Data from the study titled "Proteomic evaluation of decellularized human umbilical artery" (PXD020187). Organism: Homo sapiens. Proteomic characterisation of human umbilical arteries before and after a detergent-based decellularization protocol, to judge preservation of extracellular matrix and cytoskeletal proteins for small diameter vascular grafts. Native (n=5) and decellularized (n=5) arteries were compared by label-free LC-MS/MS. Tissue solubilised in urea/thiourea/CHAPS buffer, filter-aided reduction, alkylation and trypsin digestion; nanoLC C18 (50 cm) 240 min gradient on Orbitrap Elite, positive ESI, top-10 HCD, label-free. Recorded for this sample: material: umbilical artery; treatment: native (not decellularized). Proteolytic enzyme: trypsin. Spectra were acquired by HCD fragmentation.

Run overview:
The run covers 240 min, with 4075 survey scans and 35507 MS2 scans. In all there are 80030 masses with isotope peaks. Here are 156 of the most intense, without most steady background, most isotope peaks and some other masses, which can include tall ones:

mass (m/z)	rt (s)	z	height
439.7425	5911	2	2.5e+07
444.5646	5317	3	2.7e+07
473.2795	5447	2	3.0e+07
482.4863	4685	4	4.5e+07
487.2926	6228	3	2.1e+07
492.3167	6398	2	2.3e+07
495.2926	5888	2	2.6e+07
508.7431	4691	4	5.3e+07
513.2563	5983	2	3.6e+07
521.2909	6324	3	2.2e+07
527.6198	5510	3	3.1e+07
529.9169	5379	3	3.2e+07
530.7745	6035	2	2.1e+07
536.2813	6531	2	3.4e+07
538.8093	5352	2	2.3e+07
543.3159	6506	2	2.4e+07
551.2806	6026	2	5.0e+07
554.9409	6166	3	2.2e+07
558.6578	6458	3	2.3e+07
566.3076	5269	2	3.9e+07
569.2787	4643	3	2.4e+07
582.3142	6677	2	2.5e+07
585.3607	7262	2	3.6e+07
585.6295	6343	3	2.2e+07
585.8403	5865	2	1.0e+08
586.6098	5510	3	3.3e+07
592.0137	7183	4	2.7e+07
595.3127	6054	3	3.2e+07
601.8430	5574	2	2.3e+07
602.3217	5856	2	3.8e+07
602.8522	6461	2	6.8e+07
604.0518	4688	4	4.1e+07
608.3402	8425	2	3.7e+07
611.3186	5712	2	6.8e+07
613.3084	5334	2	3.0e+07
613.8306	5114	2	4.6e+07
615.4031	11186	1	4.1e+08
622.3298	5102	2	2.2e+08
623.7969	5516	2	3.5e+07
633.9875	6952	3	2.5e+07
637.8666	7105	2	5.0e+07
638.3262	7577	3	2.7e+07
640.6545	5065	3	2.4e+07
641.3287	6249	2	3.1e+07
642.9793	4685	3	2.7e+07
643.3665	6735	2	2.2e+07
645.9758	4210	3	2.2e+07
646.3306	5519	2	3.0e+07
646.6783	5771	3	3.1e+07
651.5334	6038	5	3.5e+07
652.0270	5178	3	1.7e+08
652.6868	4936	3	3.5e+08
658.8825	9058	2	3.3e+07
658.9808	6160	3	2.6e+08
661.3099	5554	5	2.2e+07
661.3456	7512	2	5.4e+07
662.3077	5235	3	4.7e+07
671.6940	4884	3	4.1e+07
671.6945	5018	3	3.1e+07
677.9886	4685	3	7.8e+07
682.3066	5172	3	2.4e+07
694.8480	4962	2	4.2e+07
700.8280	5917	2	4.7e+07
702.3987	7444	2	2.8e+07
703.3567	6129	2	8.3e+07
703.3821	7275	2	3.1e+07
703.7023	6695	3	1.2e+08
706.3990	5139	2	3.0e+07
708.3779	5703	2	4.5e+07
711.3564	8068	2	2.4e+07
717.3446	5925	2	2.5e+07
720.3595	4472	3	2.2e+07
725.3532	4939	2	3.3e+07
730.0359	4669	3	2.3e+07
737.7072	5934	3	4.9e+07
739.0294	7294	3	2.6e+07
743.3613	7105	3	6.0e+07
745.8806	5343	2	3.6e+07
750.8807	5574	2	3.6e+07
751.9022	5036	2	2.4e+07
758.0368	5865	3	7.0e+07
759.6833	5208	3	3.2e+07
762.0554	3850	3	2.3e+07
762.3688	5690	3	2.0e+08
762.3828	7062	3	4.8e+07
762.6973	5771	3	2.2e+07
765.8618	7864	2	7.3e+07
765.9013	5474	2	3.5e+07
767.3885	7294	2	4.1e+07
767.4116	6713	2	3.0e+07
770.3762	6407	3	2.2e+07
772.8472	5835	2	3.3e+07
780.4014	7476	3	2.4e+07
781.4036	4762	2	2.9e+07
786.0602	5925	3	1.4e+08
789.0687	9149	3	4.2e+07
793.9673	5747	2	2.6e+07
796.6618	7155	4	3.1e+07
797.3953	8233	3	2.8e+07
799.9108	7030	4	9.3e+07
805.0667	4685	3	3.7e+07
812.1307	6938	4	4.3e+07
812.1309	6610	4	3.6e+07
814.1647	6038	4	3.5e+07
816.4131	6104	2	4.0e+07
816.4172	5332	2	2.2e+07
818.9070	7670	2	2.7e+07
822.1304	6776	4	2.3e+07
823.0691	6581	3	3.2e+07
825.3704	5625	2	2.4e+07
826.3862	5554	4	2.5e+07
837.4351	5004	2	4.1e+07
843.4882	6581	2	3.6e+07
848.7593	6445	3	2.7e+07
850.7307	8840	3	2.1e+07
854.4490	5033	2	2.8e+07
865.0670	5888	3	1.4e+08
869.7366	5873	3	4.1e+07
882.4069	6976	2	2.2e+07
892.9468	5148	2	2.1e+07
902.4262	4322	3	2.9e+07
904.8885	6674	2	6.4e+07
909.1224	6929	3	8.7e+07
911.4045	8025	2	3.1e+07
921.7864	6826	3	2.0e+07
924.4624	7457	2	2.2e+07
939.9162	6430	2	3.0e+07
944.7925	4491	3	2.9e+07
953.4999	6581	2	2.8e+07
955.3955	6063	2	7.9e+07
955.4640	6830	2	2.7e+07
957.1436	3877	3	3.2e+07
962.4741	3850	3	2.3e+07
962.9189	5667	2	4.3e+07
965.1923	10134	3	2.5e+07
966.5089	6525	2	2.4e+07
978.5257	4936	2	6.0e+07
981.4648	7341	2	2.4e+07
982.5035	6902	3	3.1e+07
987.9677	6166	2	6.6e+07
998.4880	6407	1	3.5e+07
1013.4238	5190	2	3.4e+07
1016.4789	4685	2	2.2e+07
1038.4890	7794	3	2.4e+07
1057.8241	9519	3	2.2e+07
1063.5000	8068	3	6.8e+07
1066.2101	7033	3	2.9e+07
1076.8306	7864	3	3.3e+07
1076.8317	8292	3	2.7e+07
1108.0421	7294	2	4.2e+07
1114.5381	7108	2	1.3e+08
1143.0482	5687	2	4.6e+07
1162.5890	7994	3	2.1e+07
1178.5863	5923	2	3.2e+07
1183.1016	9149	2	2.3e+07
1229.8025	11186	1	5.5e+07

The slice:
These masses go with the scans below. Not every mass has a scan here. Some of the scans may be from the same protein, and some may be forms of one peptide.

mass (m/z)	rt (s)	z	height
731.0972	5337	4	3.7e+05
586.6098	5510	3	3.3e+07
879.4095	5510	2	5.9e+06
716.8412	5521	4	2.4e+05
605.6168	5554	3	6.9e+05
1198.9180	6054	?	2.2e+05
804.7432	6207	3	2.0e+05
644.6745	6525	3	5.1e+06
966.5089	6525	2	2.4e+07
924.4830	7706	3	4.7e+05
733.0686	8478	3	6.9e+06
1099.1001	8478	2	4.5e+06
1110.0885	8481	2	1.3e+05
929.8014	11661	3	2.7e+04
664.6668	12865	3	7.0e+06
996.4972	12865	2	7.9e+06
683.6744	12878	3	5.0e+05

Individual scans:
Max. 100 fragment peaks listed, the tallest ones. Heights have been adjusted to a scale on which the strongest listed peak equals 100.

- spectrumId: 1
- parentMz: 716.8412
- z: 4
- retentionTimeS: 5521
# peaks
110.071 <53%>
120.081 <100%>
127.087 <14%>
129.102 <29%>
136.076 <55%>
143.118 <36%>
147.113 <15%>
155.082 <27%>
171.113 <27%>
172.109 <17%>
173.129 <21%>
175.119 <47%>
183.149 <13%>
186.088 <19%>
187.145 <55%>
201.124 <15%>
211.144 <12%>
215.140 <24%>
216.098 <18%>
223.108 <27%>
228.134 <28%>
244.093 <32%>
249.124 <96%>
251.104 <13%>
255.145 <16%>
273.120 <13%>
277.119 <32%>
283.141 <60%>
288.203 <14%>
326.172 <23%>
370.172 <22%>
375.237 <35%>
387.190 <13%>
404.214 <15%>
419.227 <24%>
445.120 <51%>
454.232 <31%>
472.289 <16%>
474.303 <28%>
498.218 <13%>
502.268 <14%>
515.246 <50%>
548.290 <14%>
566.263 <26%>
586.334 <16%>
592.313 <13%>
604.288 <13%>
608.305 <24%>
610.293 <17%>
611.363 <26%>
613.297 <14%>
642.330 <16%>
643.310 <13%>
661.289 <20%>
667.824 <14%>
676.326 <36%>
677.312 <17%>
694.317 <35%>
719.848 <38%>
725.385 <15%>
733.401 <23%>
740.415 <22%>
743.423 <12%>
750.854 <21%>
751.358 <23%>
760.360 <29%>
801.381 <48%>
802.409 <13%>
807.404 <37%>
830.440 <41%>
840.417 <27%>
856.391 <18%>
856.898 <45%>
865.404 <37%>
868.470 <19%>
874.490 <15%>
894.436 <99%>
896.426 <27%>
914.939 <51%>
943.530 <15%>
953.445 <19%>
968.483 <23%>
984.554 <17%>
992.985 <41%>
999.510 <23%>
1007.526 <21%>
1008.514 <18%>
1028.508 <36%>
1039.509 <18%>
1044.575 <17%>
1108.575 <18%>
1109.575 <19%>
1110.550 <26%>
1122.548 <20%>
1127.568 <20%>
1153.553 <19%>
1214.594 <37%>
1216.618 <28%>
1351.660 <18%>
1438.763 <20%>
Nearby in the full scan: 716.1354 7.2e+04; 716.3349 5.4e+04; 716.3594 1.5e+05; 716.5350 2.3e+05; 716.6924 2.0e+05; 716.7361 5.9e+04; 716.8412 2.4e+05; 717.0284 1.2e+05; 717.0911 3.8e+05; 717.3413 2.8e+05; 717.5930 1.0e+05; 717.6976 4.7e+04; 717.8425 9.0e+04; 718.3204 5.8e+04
Assignment: FEPGQSYAGVVQYSHSQMQEHVSLR
How sure: almost certain, 99%
Explained peaks: y1 (175.119), y2 (288.203), y3 (375.237), y4 (474.303), y5 (611.363), y6 (740.415), y7 (868.470), y8 (999.510), y9 (1127.568), y10 (1214.594), y11 (1351.660), y11++ (676.326), y12++ (719.848), y13++ (801.381), y14++ (865.404), y15++ (914.939), y15+++ (610.293), y16+++ (643.310), y17++ (992.985), y18++ (1028.508), y20++ (1153.553), b2 (277.119), y9-NH3 (1110.550), y11-NH3++ (667.824), y14-H2O++ (856.391), y14-NH3++ (856.898), a2 (249.124), internal AGV (228.134), internal GQS (273.120), internal PGQ (283.141), internal PGQS (370.172), H immonium (110.071), F immonium (120.081), Y immonium (136.076)

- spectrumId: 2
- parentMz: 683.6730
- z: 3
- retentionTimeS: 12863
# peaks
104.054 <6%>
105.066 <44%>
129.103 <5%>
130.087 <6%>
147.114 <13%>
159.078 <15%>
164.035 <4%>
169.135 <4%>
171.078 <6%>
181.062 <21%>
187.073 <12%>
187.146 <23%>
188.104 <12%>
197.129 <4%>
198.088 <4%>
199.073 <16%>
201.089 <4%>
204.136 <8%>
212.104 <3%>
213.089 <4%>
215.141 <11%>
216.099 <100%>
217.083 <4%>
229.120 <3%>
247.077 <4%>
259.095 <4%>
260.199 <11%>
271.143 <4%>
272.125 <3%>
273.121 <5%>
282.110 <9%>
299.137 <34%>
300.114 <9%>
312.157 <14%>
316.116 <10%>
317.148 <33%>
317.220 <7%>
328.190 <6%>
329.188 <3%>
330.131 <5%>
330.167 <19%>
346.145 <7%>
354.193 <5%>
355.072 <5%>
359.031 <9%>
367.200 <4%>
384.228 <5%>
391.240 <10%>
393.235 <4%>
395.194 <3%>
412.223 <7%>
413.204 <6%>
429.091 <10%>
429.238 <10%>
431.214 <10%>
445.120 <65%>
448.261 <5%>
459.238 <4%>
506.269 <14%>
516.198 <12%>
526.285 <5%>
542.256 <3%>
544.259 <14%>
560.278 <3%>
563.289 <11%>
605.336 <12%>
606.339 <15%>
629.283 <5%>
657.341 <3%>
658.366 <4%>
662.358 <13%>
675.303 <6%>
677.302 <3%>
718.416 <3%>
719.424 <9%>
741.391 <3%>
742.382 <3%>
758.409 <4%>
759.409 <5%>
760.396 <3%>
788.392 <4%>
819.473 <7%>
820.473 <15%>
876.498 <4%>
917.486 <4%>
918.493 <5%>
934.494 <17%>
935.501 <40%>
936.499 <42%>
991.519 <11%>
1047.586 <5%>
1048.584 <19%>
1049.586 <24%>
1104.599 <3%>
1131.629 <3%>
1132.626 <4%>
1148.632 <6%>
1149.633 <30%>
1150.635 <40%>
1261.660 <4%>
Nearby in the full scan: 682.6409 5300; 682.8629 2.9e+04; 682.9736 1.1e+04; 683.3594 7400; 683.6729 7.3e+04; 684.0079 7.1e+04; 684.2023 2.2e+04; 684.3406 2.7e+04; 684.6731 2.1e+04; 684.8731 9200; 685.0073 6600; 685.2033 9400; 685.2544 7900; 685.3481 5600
Assignment: unassigned

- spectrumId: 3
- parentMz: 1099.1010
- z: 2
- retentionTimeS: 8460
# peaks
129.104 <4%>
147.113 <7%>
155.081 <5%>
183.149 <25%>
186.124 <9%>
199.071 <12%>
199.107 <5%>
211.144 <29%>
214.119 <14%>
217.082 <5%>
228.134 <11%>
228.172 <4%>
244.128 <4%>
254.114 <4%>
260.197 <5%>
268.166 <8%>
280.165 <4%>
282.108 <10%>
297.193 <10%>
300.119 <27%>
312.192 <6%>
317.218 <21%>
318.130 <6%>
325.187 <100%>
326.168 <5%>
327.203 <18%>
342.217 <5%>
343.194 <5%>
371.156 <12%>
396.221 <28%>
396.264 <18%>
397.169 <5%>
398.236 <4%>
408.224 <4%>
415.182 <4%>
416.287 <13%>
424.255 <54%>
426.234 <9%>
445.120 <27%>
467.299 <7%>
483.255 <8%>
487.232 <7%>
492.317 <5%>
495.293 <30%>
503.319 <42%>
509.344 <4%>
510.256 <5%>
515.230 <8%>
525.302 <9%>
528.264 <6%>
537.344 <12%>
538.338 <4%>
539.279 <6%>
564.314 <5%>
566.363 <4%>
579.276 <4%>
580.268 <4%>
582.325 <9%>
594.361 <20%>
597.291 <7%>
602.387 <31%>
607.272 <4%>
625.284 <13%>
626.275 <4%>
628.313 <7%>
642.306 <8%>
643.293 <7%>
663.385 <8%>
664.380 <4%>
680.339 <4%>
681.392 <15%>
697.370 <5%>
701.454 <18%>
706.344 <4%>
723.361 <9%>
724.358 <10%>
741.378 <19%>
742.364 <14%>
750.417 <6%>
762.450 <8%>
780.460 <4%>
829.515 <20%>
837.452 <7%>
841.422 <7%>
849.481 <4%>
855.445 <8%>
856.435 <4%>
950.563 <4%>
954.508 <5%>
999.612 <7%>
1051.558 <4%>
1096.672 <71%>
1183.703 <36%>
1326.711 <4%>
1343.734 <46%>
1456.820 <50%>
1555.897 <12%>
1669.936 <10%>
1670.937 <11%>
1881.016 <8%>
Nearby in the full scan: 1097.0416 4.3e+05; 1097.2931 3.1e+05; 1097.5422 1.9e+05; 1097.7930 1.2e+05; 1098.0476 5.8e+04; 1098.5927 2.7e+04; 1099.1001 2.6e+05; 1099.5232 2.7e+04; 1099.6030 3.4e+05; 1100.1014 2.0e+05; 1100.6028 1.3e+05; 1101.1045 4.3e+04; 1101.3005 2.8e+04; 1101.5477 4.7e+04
Assignment: DTTPLNVLC(+57.02)SPGIQVVSVGIK
How sure: almost certain, 99%
Explained peaks: y1 (147.113), y2 (260.197), y3 (317.218), y4 (416.287), y5 (503.319), y6 (602.387), y7 (701.454), y8 (829.515), y10 (999.612), y11 (1096.672), y12 (1183.703), y13 (1343.734), y14 (1456.820), y15 (1555.897), y16 (1669.936), b2 (217.082), b3 (318.130), b4 (415.182), b5 (528.264), b6 (642.306), b7 (741.378), y1-H2O (129.104), y13-NH3 (1326.711), b2-H2O (199.071), b3-H2O (300.119), b4-H2O (397.169), b5-H2O (510.256), b6-NH3 (625.284), b7-H2O (723.361), b7-NH3 (724.358), internal PG (155.081), internal PL-CO (183.149), internal NV-CO (186.124), internal TP (199.107), internal PL (211.144), internal NV (214.119), internal LN (228.134), internal SVG (244.128), internal PGI (268.166), internal TPL (312.192), internal PLN (325.187), internal LNV (327.203), internal PGIQ (396.221), internal GIQV (398.236), internal PLNV (424.255), internal TPLN (426.234), internal NVLC(+57.02) (487.232), internal PGIQV (495.293), internal PGIQVV (594.361), internal PLNVLC(+57.02) (697.370), y16 isotope (1670.937)

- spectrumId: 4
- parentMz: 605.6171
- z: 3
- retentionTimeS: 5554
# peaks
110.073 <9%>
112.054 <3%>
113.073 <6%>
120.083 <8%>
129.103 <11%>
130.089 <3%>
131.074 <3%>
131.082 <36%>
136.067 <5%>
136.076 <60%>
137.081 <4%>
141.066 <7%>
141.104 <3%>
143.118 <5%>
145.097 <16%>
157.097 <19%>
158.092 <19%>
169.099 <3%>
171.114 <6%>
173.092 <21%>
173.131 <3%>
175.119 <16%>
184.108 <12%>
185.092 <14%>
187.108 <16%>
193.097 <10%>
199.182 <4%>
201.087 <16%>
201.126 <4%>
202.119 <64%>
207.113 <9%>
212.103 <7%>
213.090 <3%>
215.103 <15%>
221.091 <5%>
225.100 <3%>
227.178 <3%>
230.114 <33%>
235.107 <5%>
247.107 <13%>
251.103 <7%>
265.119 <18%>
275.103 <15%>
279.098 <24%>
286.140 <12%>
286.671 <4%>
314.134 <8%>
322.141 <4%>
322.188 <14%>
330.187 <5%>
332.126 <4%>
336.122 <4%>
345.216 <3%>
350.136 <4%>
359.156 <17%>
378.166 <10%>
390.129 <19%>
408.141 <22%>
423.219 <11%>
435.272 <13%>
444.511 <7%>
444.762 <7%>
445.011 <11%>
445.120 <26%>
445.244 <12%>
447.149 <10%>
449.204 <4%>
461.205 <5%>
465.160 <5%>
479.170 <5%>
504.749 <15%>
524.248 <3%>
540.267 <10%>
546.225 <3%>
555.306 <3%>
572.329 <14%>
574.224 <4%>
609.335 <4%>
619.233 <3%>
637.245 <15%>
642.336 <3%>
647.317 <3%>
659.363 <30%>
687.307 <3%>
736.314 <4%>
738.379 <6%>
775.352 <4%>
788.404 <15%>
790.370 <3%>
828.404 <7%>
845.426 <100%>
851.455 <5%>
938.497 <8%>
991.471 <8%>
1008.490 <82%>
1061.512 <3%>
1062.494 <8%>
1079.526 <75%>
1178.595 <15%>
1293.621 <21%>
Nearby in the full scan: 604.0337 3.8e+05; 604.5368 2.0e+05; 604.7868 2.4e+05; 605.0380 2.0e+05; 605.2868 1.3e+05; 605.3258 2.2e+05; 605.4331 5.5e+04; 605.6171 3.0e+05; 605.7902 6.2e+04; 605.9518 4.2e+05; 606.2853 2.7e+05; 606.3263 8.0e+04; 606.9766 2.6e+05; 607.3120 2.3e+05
Assignment: (+57.02)-TAEYDVAYGESHLFR
How sure: more likely than not, 75%
Explained peaks: y1 (175.119), y2 (322.188), y3 (435.272), y4 (572.329), y4++ (286.671), y5 (659.363), y5++ (330.187), y6 (788.404), y7 (845.426), y7++ (423.219), y8 (1008.490), y8++ (504.749), y9 (1079.526), y9++ (540.267), y10 (1178.595), y11 (1293.621), y11++ (647.317), b2 (230.114), b3 (359.156), b5 (637.245), b6 (736.314), y1-NH3 (158.092), y4-NH3 (555.306), y5-NH3 (642.336), y7-NH3 (828.404), y8-NH3 (991.471), y9-H2O (1061.512), y9-NH3 (1062.494), b2-H2O (212.103), b5-H2O (619.233), a1 (131.082), a2 (202.119), internal VA-CO (143.118), internal VA (171.114), internal AE-CO (173.092), internal DV-CO (187.108), internal YG-CO (193.097), internal AE (201.087), internal AY-CO (207.113), internal DV (215.103), internal YG (221.091), internal SH (225.100), internal AY (235.107), internal YD-CO (251.103), internal YD (279.098), internal DVA (286.140), internal YGE-H2O (332.126), internal YGE (350.136), internal YDV (378.166), internal EYD-H2O (390.129), internal EYD (408.141), internal YDVA (449.204), H immonium (110.073), F immonium (120.083), Y immonium (136.076)

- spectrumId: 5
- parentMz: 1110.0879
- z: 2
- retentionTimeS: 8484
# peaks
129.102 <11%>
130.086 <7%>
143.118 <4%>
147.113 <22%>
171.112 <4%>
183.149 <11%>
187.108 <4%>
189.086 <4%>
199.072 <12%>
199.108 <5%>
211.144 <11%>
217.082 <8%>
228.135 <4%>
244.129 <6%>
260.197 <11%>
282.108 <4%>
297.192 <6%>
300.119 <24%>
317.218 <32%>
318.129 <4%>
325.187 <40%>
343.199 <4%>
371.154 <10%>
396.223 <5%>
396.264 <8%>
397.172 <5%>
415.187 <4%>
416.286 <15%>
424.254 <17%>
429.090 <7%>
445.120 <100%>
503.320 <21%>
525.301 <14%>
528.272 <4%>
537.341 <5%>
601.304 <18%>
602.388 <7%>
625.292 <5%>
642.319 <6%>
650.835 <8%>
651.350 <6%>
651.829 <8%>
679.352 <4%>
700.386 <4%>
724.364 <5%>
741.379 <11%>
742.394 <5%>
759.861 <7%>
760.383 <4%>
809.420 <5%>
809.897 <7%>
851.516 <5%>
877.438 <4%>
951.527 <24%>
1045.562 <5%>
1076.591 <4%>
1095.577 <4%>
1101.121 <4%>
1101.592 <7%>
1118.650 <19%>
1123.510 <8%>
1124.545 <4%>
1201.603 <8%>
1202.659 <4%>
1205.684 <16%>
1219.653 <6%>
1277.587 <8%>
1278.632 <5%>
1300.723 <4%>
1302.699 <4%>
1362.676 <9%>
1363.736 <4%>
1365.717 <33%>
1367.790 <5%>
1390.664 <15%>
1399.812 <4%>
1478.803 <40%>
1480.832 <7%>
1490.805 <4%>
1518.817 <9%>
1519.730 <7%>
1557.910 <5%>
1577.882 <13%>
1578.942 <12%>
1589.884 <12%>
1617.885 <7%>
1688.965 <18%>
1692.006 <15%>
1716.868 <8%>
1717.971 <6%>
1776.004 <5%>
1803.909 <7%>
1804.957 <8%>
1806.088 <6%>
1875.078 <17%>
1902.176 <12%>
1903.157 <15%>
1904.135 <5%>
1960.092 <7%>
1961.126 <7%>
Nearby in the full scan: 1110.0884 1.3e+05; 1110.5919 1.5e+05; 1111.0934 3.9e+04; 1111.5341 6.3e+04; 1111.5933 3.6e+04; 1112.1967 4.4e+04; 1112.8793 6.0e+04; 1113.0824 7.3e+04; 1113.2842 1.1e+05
Assignment: unknown

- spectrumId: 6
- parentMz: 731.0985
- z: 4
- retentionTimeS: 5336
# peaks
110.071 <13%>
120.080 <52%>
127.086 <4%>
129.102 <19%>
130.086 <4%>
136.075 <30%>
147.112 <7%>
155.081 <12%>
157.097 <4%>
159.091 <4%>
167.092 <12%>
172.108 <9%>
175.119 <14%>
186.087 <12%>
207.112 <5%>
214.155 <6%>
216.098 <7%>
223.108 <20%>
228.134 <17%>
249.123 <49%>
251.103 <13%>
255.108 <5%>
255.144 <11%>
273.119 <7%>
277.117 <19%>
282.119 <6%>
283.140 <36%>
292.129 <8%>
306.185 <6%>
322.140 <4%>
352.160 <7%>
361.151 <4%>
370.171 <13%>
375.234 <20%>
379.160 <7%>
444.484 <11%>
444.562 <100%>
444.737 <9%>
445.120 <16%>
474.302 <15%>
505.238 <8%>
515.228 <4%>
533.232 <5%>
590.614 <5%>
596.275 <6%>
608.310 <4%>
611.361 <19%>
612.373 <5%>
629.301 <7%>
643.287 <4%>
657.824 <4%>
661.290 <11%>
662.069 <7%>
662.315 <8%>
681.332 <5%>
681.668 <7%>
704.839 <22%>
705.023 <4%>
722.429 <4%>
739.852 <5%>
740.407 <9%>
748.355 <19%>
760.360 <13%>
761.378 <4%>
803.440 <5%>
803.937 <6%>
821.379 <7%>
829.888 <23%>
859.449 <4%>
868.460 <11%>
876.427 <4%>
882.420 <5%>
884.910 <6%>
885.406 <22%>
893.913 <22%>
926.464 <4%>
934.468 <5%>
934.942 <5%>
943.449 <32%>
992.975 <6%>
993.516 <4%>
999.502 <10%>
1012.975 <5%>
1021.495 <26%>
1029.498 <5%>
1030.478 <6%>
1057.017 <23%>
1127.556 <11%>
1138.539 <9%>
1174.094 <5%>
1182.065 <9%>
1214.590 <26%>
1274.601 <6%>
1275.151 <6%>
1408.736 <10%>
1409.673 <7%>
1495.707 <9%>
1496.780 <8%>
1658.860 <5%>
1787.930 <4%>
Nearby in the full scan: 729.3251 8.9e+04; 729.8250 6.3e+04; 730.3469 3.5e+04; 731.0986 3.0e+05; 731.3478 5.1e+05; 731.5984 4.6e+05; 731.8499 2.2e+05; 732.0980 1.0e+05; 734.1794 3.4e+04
Relative to scan 1, the neutral mass is about 57.03 Da heavier. Shared peaks include scan 1's y3, y4, y5, y6, y7, y8, y9 and y10. Moved by the same mass, divided by the ion's charge: scan 1's y11++ to 704.839, y12++ to 748.355, y13++ to 829.888, y14++ to 893.913, y15++ to 943.449.
Assignment: FEPGQSYAGVVQYSH(+57.02)SQMQEHVSLR
How sure: highly likely, 90%
Explained peaks: y1 (175.119), y3 (375.234), y4 (474.302), y5 (611.361), y5++ (306.185), y6 (740.407), y7 (868.460), y8 (999.502), y9 (1127.556), y10 (1214.590), y11++ (704.839), y12 (1495.707), y12++ (748.355), y13++ (829.888), y14++ (893.913), y14+++ (596.275), y15++ (943.449), y15+++ (629.301), y16++ (992.975), y17++ (1021.495), y17+++ (681.332), y18++ (1057.017), y19++ (1138.539), y20++ (1182.065), y22++ (1274.601), y23+++ (882.420), y23++++ (662.069), b2 (277.117), y13-NH3++ (821.379), y14-H2O++ (884.910), y14-NH3++ (885.406), y15-NH3++ (934.942), y17-NH3++ (1012.975), a2 (249.123), internal PG-CO (127.086), internal GV-CO (129.102), internal PG (155.081), internal GV (157.097), internal GQ (186.087), internal QS (216.098), internal SY-CO (223.108), internal VQ (228.134), internal SY (251.103), internal GQS-H2O (255.108), internal GQS (273.119), internal SH(+57.02) (282.119), internal PGQ (283.140), internal QY (292.129), internal SYA (322.140), internal QSY-H2O (361.151), internal PGQS (370.171), internal QSY (379.160), internal PGQSY (533.232), H immonium (110.071), F immonium (120.080), Y immonium (136.075), y23++++ isotope (662.315), y17+++ isotope (681.668)

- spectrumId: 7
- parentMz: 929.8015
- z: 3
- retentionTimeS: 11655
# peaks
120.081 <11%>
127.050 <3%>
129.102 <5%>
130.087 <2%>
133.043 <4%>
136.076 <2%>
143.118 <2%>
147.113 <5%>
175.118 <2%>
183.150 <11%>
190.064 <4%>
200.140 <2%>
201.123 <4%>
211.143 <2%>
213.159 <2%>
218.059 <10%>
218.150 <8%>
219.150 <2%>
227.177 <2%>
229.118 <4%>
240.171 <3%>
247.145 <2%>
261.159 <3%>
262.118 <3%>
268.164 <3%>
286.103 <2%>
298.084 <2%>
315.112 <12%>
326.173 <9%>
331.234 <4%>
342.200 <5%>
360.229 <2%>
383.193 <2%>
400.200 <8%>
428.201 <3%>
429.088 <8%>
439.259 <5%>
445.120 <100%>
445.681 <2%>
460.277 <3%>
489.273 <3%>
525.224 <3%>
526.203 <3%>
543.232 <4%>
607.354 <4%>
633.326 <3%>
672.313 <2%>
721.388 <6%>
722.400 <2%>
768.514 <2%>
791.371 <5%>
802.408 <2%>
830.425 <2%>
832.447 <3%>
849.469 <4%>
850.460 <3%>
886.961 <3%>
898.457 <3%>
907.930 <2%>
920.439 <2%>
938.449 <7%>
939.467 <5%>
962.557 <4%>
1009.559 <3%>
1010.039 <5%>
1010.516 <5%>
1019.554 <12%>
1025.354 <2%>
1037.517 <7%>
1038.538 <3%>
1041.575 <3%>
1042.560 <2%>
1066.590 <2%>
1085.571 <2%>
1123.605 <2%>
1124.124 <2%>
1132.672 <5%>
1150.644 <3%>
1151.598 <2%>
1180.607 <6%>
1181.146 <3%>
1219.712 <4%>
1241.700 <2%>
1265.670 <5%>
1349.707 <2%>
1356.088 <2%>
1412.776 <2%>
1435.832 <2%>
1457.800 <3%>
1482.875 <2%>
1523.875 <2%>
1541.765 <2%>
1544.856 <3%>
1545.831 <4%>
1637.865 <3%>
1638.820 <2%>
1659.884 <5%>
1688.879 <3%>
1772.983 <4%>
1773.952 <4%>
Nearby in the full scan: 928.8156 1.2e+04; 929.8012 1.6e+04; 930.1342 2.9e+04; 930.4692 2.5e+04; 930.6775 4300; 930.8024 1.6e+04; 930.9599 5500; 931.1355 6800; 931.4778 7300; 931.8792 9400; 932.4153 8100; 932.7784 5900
Assignment: C(+57.02)GPIDLLFVLDSSESIGLQNFEIAK with a sodium ion in place of a proton (+21.982 Da) (unlocalised)
How sure: highly likely, 90%
Explained peaks: y1 (147.113), y2 (218.150), y3 (331.234), y4 (460.277), y6 (721.388), y9 (1019.554), y21++ (1180.607), b2 (218.059), b3 (315.112), b4 (428.201), b7 (791.371), b8 (938.449), b9 (1037.517), y1-H2O (129.102), y1-NH3 (130.087), y2-H2O (200.140), y2-NH3 (201.123), b8-H2O (920.439), a1 (133.043), a2 (190.064), a4 (400.200), internal GPI (268.164), internal LFV (360.229), F immonium (120.081)

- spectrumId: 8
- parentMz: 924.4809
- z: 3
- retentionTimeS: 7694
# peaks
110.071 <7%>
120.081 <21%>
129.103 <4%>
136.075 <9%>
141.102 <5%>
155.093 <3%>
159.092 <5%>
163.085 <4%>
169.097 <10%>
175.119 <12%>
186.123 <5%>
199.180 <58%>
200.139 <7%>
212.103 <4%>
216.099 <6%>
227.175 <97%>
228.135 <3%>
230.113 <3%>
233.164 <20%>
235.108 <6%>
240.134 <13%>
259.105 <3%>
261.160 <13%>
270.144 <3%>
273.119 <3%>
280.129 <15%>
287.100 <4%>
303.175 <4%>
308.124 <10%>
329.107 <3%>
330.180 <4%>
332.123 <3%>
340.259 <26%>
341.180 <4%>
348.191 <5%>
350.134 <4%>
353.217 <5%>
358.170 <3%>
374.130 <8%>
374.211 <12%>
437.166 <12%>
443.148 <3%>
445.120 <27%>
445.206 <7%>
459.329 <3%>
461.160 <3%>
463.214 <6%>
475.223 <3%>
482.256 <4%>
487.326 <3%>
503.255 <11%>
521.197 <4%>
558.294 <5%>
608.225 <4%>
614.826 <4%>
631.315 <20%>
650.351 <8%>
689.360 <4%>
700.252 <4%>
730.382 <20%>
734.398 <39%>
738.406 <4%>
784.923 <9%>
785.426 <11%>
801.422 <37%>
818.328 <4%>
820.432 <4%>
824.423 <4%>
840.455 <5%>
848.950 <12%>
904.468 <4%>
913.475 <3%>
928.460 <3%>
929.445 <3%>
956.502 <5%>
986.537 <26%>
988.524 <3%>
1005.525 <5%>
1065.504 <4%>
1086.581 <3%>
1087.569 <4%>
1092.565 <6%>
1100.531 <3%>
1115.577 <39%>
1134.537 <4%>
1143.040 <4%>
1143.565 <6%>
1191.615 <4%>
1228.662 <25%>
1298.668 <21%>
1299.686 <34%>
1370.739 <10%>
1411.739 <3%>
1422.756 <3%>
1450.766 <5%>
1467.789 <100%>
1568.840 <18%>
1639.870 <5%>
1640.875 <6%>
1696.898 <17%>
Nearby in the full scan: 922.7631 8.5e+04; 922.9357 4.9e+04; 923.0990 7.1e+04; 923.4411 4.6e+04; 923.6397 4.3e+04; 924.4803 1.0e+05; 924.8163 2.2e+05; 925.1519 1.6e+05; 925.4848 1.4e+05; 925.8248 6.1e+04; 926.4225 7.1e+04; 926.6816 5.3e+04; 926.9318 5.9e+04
Assignment: LLLFSDGNSQGATPAAIEK(+57.02)AVQEAQR
How sure: highly likely, 90%
Explained peaks: y1 (175.119), y2 (303.175), y3 (374.211), y4 (503.255), y5 (631.315), y6 (730.382), y7 (801.422), y8 (986.537), y9 (1115.577), y9++ (558.294), y10 (1228.662), y11 (1299.686), y11++ (650.351), y12 (1370.739), y13 (1467.789), y13++ (734.398), y14 (1568.840), y14++ (784.923), y15 (1639.870), y15++ (820.432), y16 (1696.898), y16++ (848.950), y18++ (956.502), b2 (227.175), b3 (340.259), b4 (487.326), y13-NH3 (1450.766), y17-NH3++ (904.468), y22-NH3++ (1134.537), a2 (199.180), a4 (459.329), internal PA-CO (141.102), internal PA (169.097), internal VQ-CO (200.139), internal GAT-H2O (212.103), internal SQ (216.099), internal VQ (228.135), internal GAT (230.113), internal LF-CO (233.164), internal FS (235.108), internal PAA (240.134), internal GNS (259.105), internal LF (261.160), internal ATP (270.144), internal SQG (273.119), internal DGN (287.100), internal LFS-H2O (330.180), internal FSD-H2O (332.123), internal ATPA (341.180), internal LFS (348.191), internal FSD (350.134), internal PAAI (353.217), internal QGAT (358.170), internal SDGN (374.130), F immonium (120.081), y14++ isotope (785.426), y15 isotope (1640.875)

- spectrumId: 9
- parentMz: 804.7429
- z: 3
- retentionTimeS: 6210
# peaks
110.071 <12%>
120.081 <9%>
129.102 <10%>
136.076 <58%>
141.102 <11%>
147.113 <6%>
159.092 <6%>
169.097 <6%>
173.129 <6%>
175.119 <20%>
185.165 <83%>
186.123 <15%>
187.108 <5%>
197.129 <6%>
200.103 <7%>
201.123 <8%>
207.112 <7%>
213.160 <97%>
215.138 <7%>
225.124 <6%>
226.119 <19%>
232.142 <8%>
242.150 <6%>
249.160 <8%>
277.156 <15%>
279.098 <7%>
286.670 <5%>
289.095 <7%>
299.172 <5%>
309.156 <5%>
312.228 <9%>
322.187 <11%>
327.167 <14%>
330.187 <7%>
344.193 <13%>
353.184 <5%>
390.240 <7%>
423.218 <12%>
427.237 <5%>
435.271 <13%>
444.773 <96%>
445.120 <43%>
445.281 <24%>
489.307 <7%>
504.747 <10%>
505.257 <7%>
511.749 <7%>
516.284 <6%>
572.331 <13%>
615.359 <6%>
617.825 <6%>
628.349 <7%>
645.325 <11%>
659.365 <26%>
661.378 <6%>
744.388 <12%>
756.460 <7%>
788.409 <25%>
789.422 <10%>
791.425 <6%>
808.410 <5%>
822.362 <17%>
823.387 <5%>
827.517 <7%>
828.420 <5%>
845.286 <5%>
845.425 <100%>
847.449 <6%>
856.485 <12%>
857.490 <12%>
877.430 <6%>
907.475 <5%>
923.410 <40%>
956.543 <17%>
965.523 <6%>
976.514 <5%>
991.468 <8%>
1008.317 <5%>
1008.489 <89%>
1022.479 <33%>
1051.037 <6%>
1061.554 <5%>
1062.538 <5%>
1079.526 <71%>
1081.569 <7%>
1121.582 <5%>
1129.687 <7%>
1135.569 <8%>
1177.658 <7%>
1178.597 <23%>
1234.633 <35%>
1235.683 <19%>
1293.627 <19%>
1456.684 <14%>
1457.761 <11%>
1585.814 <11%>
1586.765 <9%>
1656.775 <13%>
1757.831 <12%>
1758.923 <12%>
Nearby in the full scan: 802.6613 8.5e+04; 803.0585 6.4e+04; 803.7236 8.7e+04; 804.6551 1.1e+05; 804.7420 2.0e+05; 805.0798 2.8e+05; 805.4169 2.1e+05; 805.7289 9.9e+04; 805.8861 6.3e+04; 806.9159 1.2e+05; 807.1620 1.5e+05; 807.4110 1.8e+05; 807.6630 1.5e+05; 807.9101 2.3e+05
Assignment: VLVTGK(+57.02)TAEYDVAYGESHLFR
How sure: more likely than not, 70%
Explained peaks: y1 (175.119), y2 (322.187), y3 (435.271), y4 (572.331), y4++ (286.670), y5 (659.365), y5++ (330.187), y6 (788.409), y7 (845.425), y7++ (423.218), y8 (1008.489), y8++ (504.747), y9 (1079.526), y10 (1178.597), y11 (1293.627), y12 (1456.684), y14 (1656.775), y15 (1757.831), b2 (213.160), b3 (312.228), b7 (756.460), b9 (956.543), b11 (1234.633), b11++ (617.825), b16++ (877.430), y8-NH3 (991.468), a2 (185.165), internal VT-CO (173.129), internal VT (201.123), internal YD (279.098), internal TGK(+57.02) (344.193), H immonium (110.071), F immonium (120.081), Y immonium (136.076)

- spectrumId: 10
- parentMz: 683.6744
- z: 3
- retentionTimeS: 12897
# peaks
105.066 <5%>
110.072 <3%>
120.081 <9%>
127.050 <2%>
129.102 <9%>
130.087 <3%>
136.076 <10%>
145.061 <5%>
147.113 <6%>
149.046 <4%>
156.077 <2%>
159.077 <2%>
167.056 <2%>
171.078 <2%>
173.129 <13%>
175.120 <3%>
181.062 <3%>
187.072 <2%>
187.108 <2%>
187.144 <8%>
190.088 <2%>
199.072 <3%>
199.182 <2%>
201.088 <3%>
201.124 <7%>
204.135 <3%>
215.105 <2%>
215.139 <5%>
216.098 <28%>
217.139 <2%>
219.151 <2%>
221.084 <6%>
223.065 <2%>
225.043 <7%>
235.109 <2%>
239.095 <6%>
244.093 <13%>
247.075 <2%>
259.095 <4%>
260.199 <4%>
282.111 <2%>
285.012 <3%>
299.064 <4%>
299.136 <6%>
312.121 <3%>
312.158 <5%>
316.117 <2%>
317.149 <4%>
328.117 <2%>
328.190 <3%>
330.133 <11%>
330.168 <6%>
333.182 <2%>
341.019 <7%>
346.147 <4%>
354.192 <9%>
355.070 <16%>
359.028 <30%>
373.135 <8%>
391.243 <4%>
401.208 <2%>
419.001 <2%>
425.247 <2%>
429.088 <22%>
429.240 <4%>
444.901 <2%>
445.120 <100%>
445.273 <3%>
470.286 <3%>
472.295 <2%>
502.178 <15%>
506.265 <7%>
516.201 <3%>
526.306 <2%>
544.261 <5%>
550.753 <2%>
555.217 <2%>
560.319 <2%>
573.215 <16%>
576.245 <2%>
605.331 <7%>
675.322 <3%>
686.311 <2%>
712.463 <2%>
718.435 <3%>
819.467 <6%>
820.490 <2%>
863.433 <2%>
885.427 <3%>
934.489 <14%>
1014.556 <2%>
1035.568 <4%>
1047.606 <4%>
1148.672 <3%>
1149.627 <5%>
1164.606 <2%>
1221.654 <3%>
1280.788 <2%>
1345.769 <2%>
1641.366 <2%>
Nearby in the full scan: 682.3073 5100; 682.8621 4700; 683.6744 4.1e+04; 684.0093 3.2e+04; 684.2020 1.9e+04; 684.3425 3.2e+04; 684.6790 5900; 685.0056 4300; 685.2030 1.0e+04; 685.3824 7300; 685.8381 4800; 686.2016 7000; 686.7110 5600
Assignment: (+57.02)-DAEEAISQTIDTIVDMIK
How sure: more likely than not, 75%
Explained peaks: y1 (147.113), y2 (260.199), y3 (391.243), y4 (506.265), y5 (605.331), y7 (819.467), y8 (934.489), b2 (244.093), b3 (373.135), b4 (502.178), b5 (573.215), y1-H2O (129.102), y1-NH3 (130.087), a1 (145.061), a2 (216.098), internal SQT-H2O (299.136), internal TID-H2O (312.158), internal SQT (317.149), internal IVD (328.190), internal TID (330.168)

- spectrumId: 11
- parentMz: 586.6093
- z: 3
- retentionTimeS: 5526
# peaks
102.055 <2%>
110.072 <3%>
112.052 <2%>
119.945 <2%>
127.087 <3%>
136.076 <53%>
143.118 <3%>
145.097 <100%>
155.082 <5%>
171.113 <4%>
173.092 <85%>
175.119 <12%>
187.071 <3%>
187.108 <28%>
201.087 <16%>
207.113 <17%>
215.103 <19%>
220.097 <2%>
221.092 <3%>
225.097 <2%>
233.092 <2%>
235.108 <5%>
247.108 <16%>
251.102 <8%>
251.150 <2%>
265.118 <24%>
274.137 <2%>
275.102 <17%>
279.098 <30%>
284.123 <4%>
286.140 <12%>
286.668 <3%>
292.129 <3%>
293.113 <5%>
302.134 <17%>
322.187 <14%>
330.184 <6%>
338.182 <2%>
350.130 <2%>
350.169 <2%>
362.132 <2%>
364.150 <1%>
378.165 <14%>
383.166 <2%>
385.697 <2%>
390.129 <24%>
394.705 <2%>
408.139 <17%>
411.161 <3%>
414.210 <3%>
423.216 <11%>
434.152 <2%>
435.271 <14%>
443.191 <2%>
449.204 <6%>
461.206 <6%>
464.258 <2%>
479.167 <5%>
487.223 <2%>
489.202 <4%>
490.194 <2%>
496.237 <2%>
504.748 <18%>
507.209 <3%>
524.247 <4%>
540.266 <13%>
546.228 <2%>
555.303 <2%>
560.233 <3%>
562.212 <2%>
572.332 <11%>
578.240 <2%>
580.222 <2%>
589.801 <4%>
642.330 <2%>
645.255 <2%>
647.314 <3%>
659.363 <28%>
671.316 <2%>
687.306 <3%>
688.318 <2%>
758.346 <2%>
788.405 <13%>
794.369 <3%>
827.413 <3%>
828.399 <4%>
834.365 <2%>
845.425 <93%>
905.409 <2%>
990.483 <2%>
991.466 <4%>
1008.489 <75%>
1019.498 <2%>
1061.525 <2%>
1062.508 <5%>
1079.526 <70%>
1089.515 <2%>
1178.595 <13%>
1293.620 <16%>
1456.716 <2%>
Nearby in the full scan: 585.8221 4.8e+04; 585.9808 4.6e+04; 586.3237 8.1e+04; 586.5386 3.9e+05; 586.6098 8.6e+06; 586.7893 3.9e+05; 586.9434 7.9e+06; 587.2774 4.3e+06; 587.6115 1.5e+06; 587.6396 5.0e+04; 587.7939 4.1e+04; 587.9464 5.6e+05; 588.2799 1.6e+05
Assignment: TAEYDVAYGESHLFR
How sure: almost certain, 99%
Explained peaks: y1 (175.119), y2 (322.187), y3 (435.271), y4 (572.332), y4++ (286.668), y5 (659.363), y5++ (330.184), y6 (788.405), y6++ (394.705), y7 (845.425), y7++ (423.216), y8 (1008.489), y8++ (504.748), y9 (1079.526), y9++ (540.266), y10 (1178.595), y10++ (589.801), y11 (1293.620), y11++ (647.314), b2 (173.092), b3 (302.134), b5 (580.222), y4-NH3 (555.303), y5-NH3 (642.330), y6-H2O++ (385.697), y7-H2O (827.413), y7-NH3 (828.399), y7-H2O++ (414.210), y8-H2O (990.483), y8-NH3 (991.466), y8-NH3++ (496.237), y9-NH3 (1062.508), b2-H2O (155.082), b3-H2O (284.123), b5-H2O (562.212), a2 (145.097), a3 (274.137), internal VA-CO (143.118), internal VA (171.113), internal GE (187.071), internal DV-CO (187.108), internal AE (201.087), internal AY-CO (207.113), internal DV (215.103), internal YG (221.092), internal SH (225.097), internal AY (235.108), internal YD-CO (251.102), internal HL (251.150), internal EY-CO (265.118), internal EY-H2O (275.102), internal YD (279.098), internal DVA (286.140), internal AYG (292.129), internal EY (293.113), internal SHL (338.182), internal AEY (364.150), internal YDV (378.165), internal EYD-H2O (390.129), internal EYD (408.139), internal GESH (411.161), internal YDVA (449.204), internal EYDV (507.209), E immonium (102.055), H immonium (110.072), Y immonium (136.076)

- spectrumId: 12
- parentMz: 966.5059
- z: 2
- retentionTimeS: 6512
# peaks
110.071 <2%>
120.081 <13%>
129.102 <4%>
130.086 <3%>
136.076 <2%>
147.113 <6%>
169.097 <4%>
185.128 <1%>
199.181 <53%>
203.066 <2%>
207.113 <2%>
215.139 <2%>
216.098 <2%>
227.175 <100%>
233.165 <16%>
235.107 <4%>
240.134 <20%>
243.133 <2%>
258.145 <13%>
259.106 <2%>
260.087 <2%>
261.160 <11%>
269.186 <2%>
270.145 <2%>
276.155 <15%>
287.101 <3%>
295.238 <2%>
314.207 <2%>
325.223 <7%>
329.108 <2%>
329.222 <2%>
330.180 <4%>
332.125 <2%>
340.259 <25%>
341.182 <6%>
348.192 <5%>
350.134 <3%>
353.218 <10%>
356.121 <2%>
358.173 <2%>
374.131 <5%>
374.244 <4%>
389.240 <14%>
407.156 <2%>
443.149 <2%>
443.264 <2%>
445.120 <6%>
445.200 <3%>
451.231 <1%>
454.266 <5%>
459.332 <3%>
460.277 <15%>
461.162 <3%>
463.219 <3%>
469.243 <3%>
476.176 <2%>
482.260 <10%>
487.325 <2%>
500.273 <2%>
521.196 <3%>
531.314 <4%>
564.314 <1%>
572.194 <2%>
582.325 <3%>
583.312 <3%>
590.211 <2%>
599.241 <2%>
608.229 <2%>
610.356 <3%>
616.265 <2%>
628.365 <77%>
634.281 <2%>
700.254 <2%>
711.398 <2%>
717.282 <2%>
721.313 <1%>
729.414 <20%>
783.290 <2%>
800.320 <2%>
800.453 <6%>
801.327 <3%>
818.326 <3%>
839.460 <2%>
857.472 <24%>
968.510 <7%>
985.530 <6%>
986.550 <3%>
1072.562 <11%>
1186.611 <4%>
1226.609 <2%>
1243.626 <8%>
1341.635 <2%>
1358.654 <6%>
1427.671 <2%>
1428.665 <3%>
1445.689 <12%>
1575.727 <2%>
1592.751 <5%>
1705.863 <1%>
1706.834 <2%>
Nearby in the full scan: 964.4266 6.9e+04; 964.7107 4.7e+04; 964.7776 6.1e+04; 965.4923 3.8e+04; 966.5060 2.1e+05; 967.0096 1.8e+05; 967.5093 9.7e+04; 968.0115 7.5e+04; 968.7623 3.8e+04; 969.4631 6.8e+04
Compared with scan 8, the neutral mass is about 839.42 Da lighter. Recurring here: scan 8's b2, b3 and b4. Moved by the same mass: scan 8's y8 to 147.113 (y1 here), y9 to 276.155 (y2 here), y10 to 389.240 (y3 here), y12 to 531.314 (y5 here), y13 to 628.365 (y6 here).
Assignment: LLLFSDGNSQGATPAAIEK
How sure: almost certain, 99%
Explained peaks: y1 (147.113), y2 (276.155), y3 (389.240), y4 (460.277), y5 (531.314), y6 (628.365), y7 (729.414), y8 (800.453), y9 (857.472), y10 (985.530), y11 (1072.562), y12 (1186.611), y13 (1243.626), y14 (1358.654), y15 (1445.689), y16 (1592.751), b2 (227.175), b3 (340.259), b4 (487.325), y1-H2O (129.102), y1-NH3 (130.086), y2-H2O (258.145), y6-H2O (610.356), y7-H2O (711.398), y9-H2O (839.460), y10-NH3 (968.510), y13-NH3 (1226.609), y14-NH3 (1341.635), y15-H2O (1427.671), y15-NH3 (1428.665), y16-NH3 (1575.727), a2 (199.181), a4 (459.332), internal PA (169.097), internal AI (185.128), internal SD (203.066), internal FS-CO (207.113), internal IE-CO (215.139), internal SQ (216.098), internal LF-CO (233.165), internal FS (235.107), internal PAA (240.134), internal IE (243.133), internal GNS (259.106), internal SDG (260.087), internal LF (261.160), internal ATP (270.145), internal DGN (287.101), internal LFS-H2O (330.180), internal FSD-H2O (332.125), internal ATPA (341.182), internal LFS (348.192), internal FSD (350.134), internal PAAI (353.218), internal QGAT (358.173), internal SDGN (374.131), internal LLF (374.244), internal FSDG (407.156), internal LFSD (463.219), internal PAAIE (482.260), F immonium (120.081)

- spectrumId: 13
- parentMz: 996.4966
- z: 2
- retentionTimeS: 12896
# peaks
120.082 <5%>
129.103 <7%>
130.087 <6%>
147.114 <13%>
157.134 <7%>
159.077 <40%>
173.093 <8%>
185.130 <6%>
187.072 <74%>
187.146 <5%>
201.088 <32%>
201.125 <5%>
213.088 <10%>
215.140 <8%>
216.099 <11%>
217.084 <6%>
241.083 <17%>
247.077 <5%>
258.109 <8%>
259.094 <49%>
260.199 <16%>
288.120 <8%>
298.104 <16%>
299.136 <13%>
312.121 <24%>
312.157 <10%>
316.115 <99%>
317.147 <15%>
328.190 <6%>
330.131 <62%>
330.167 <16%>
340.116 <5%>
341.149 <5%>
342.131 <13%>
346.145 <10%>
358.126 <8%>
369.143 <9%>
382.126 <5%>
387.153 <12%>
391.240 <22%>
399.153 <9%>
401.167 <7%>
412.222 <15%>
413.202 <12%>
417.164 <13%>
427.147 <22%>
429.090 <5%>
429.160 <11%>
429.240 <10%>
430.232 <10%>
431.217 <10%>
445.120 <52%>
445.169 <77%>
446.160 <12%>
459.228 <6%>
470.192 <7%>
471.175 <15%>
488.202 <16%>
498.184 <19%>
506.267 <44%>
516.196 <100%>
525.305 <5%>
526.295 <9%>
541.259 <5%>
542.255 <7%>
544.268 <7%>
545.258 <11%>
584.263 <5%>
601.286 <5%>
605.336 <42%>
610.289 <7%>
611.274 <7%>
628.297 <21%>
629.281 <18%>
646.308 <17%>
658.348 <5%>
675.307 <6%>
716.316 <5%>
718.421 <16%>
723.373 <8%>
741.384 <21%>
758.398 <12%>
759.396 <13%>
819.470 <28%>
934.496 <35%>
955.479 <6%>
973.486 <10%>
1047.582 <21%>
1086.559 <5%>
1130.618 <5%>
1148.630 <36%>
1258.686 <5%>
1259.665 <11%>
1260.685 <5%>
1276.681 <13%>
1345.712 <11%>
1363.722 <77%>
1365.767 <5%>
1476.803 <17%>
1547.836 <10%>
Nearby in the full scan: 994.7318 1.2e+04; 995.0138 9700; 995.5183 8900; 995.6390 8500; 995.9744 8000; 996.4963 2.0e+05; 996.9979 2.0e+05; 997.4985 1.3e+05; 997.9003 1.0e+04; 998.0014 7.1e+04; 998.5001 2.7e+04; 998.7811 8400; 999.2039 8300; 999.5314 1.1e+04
Assignment: DAEEAISQTIDTIVDMIK
How sure: almost certain, 99%
Explained peaks: y1 (147.114), y2 (260.199), y3 (391.240), y4 (506.267), y5 (605.336), y6 (718.421), y7 (819.470), y8 (934.496), y9 (1047.582), y10 (1148.630), y11 (1276.681), y12 (1363.722), y13 (1476.803), y14 (1547.836), b2 (187.072), b3 (316.115), b5 (516.196), b6 (629.281), b7 (716.316), y1-H2O (129.103), y1-NH3 (130.087), y10-H2O (1130.618), y11-H2O (1258.686), y11-NH3 (1259.665), y12-H2O (1345.712), b3-H2O (298.104), b4-H2O (427.147), b5-H2O (498.184), b6-H2O (611.274), a2 (159.077), a3 (288.120), a5 (488.202), a6 (601.286), internal AI-CO (157.134), internal AE-CO (173.093), internal AI (185.130), internal TI-CO (187.146), internal AE (201.088), internal IS (201.125), internal TI (215.140), internal SQ (216.099), internal DT (217.084), internal EE-H2O (241.083), internal DM (247.077), internal EE (259.094), internal SQT-H2O (299.136), internal AEE-H2O (312.121), internal TID-H2O (312.157), internal SQT (317.147), internal IVD (328.190), internal AEE (330.131), internal TID (330.167), internal VDM (346.145), internal AEEA (401.167), internal DTIV (429.240), internal ISQT (430.232), internal TIDT (431.217), internal IVDM (459.228)

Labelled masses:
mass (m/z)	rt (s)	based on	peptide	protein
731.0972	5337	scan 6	FEPGQSYAGVVQYSH(+57.02)SQMQEHVSLR	COL6A1
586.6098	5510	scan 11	TAEYDVAYGESHLFR	COL6A1
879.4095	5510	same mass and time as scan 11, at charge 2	TAEYDVAYGESHLFR	COL6A1
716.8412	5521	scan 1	FEPGQSYAGVVQYSHSQMQEHVSLR	COL6A1
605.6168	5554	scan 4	(+57.02)-TAEYDVAYGESHLFR (uncertain)	COL6A1, if the peptide is right
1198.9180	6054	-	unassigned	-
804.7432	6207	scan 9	VLVTGK(+57.02)TAEYDVAYGESHLFR (uncertain)	COL6A1, if the peptide is right
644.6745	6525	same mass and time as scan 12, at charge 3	LLLFSDGNSQGATPAAIEK	COL6A1
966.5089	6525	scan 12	LLLFSDGNSQGATPAAIEK	COL6A1
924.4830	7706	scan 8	LLLFSDGNSQGATPAAIEK(+57.02)AVQEAQR	COL6A1
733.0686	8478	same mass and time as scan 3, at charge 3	DTTPLNVLC(+57.02)SPGIQVVSVGIK	COL6A1
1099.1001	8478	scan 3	DTTPLNVLC(+57.02)SPGIQVVSVGIK	COL6A1
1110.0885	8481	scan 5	unassigned	-
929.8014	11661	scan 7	C(+57.02)GPIDLLFVLDSSESIGLQNFEIAK, carrying a sodium ion in place of a proton (+21.982 Da) at an undetermined site	COL6A1
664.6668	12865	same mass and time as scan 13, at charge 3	DAEEAISQTIDTIVDMIK	COL6A1
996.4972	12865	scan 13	DAEEAISQTIDTIVDMIK	COL6A1
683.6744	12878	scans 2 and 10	(+57.02)-DAEEAISQTIDTIVDMIK (uncertain)	COL6A1, if the peptide is right

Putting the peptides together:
- Scans 1, 3, 6, 7, 8, 11, 12 and 13: 7 peptides of Collagen alpha-1(VI) chain (COL6A1, P12109). These scans cover residues 223-240, 611-635, 653-677, 737-757, 939-964 and 991-1005 of its 1028 residues. Scans 4, 9 and 10 may belong here too.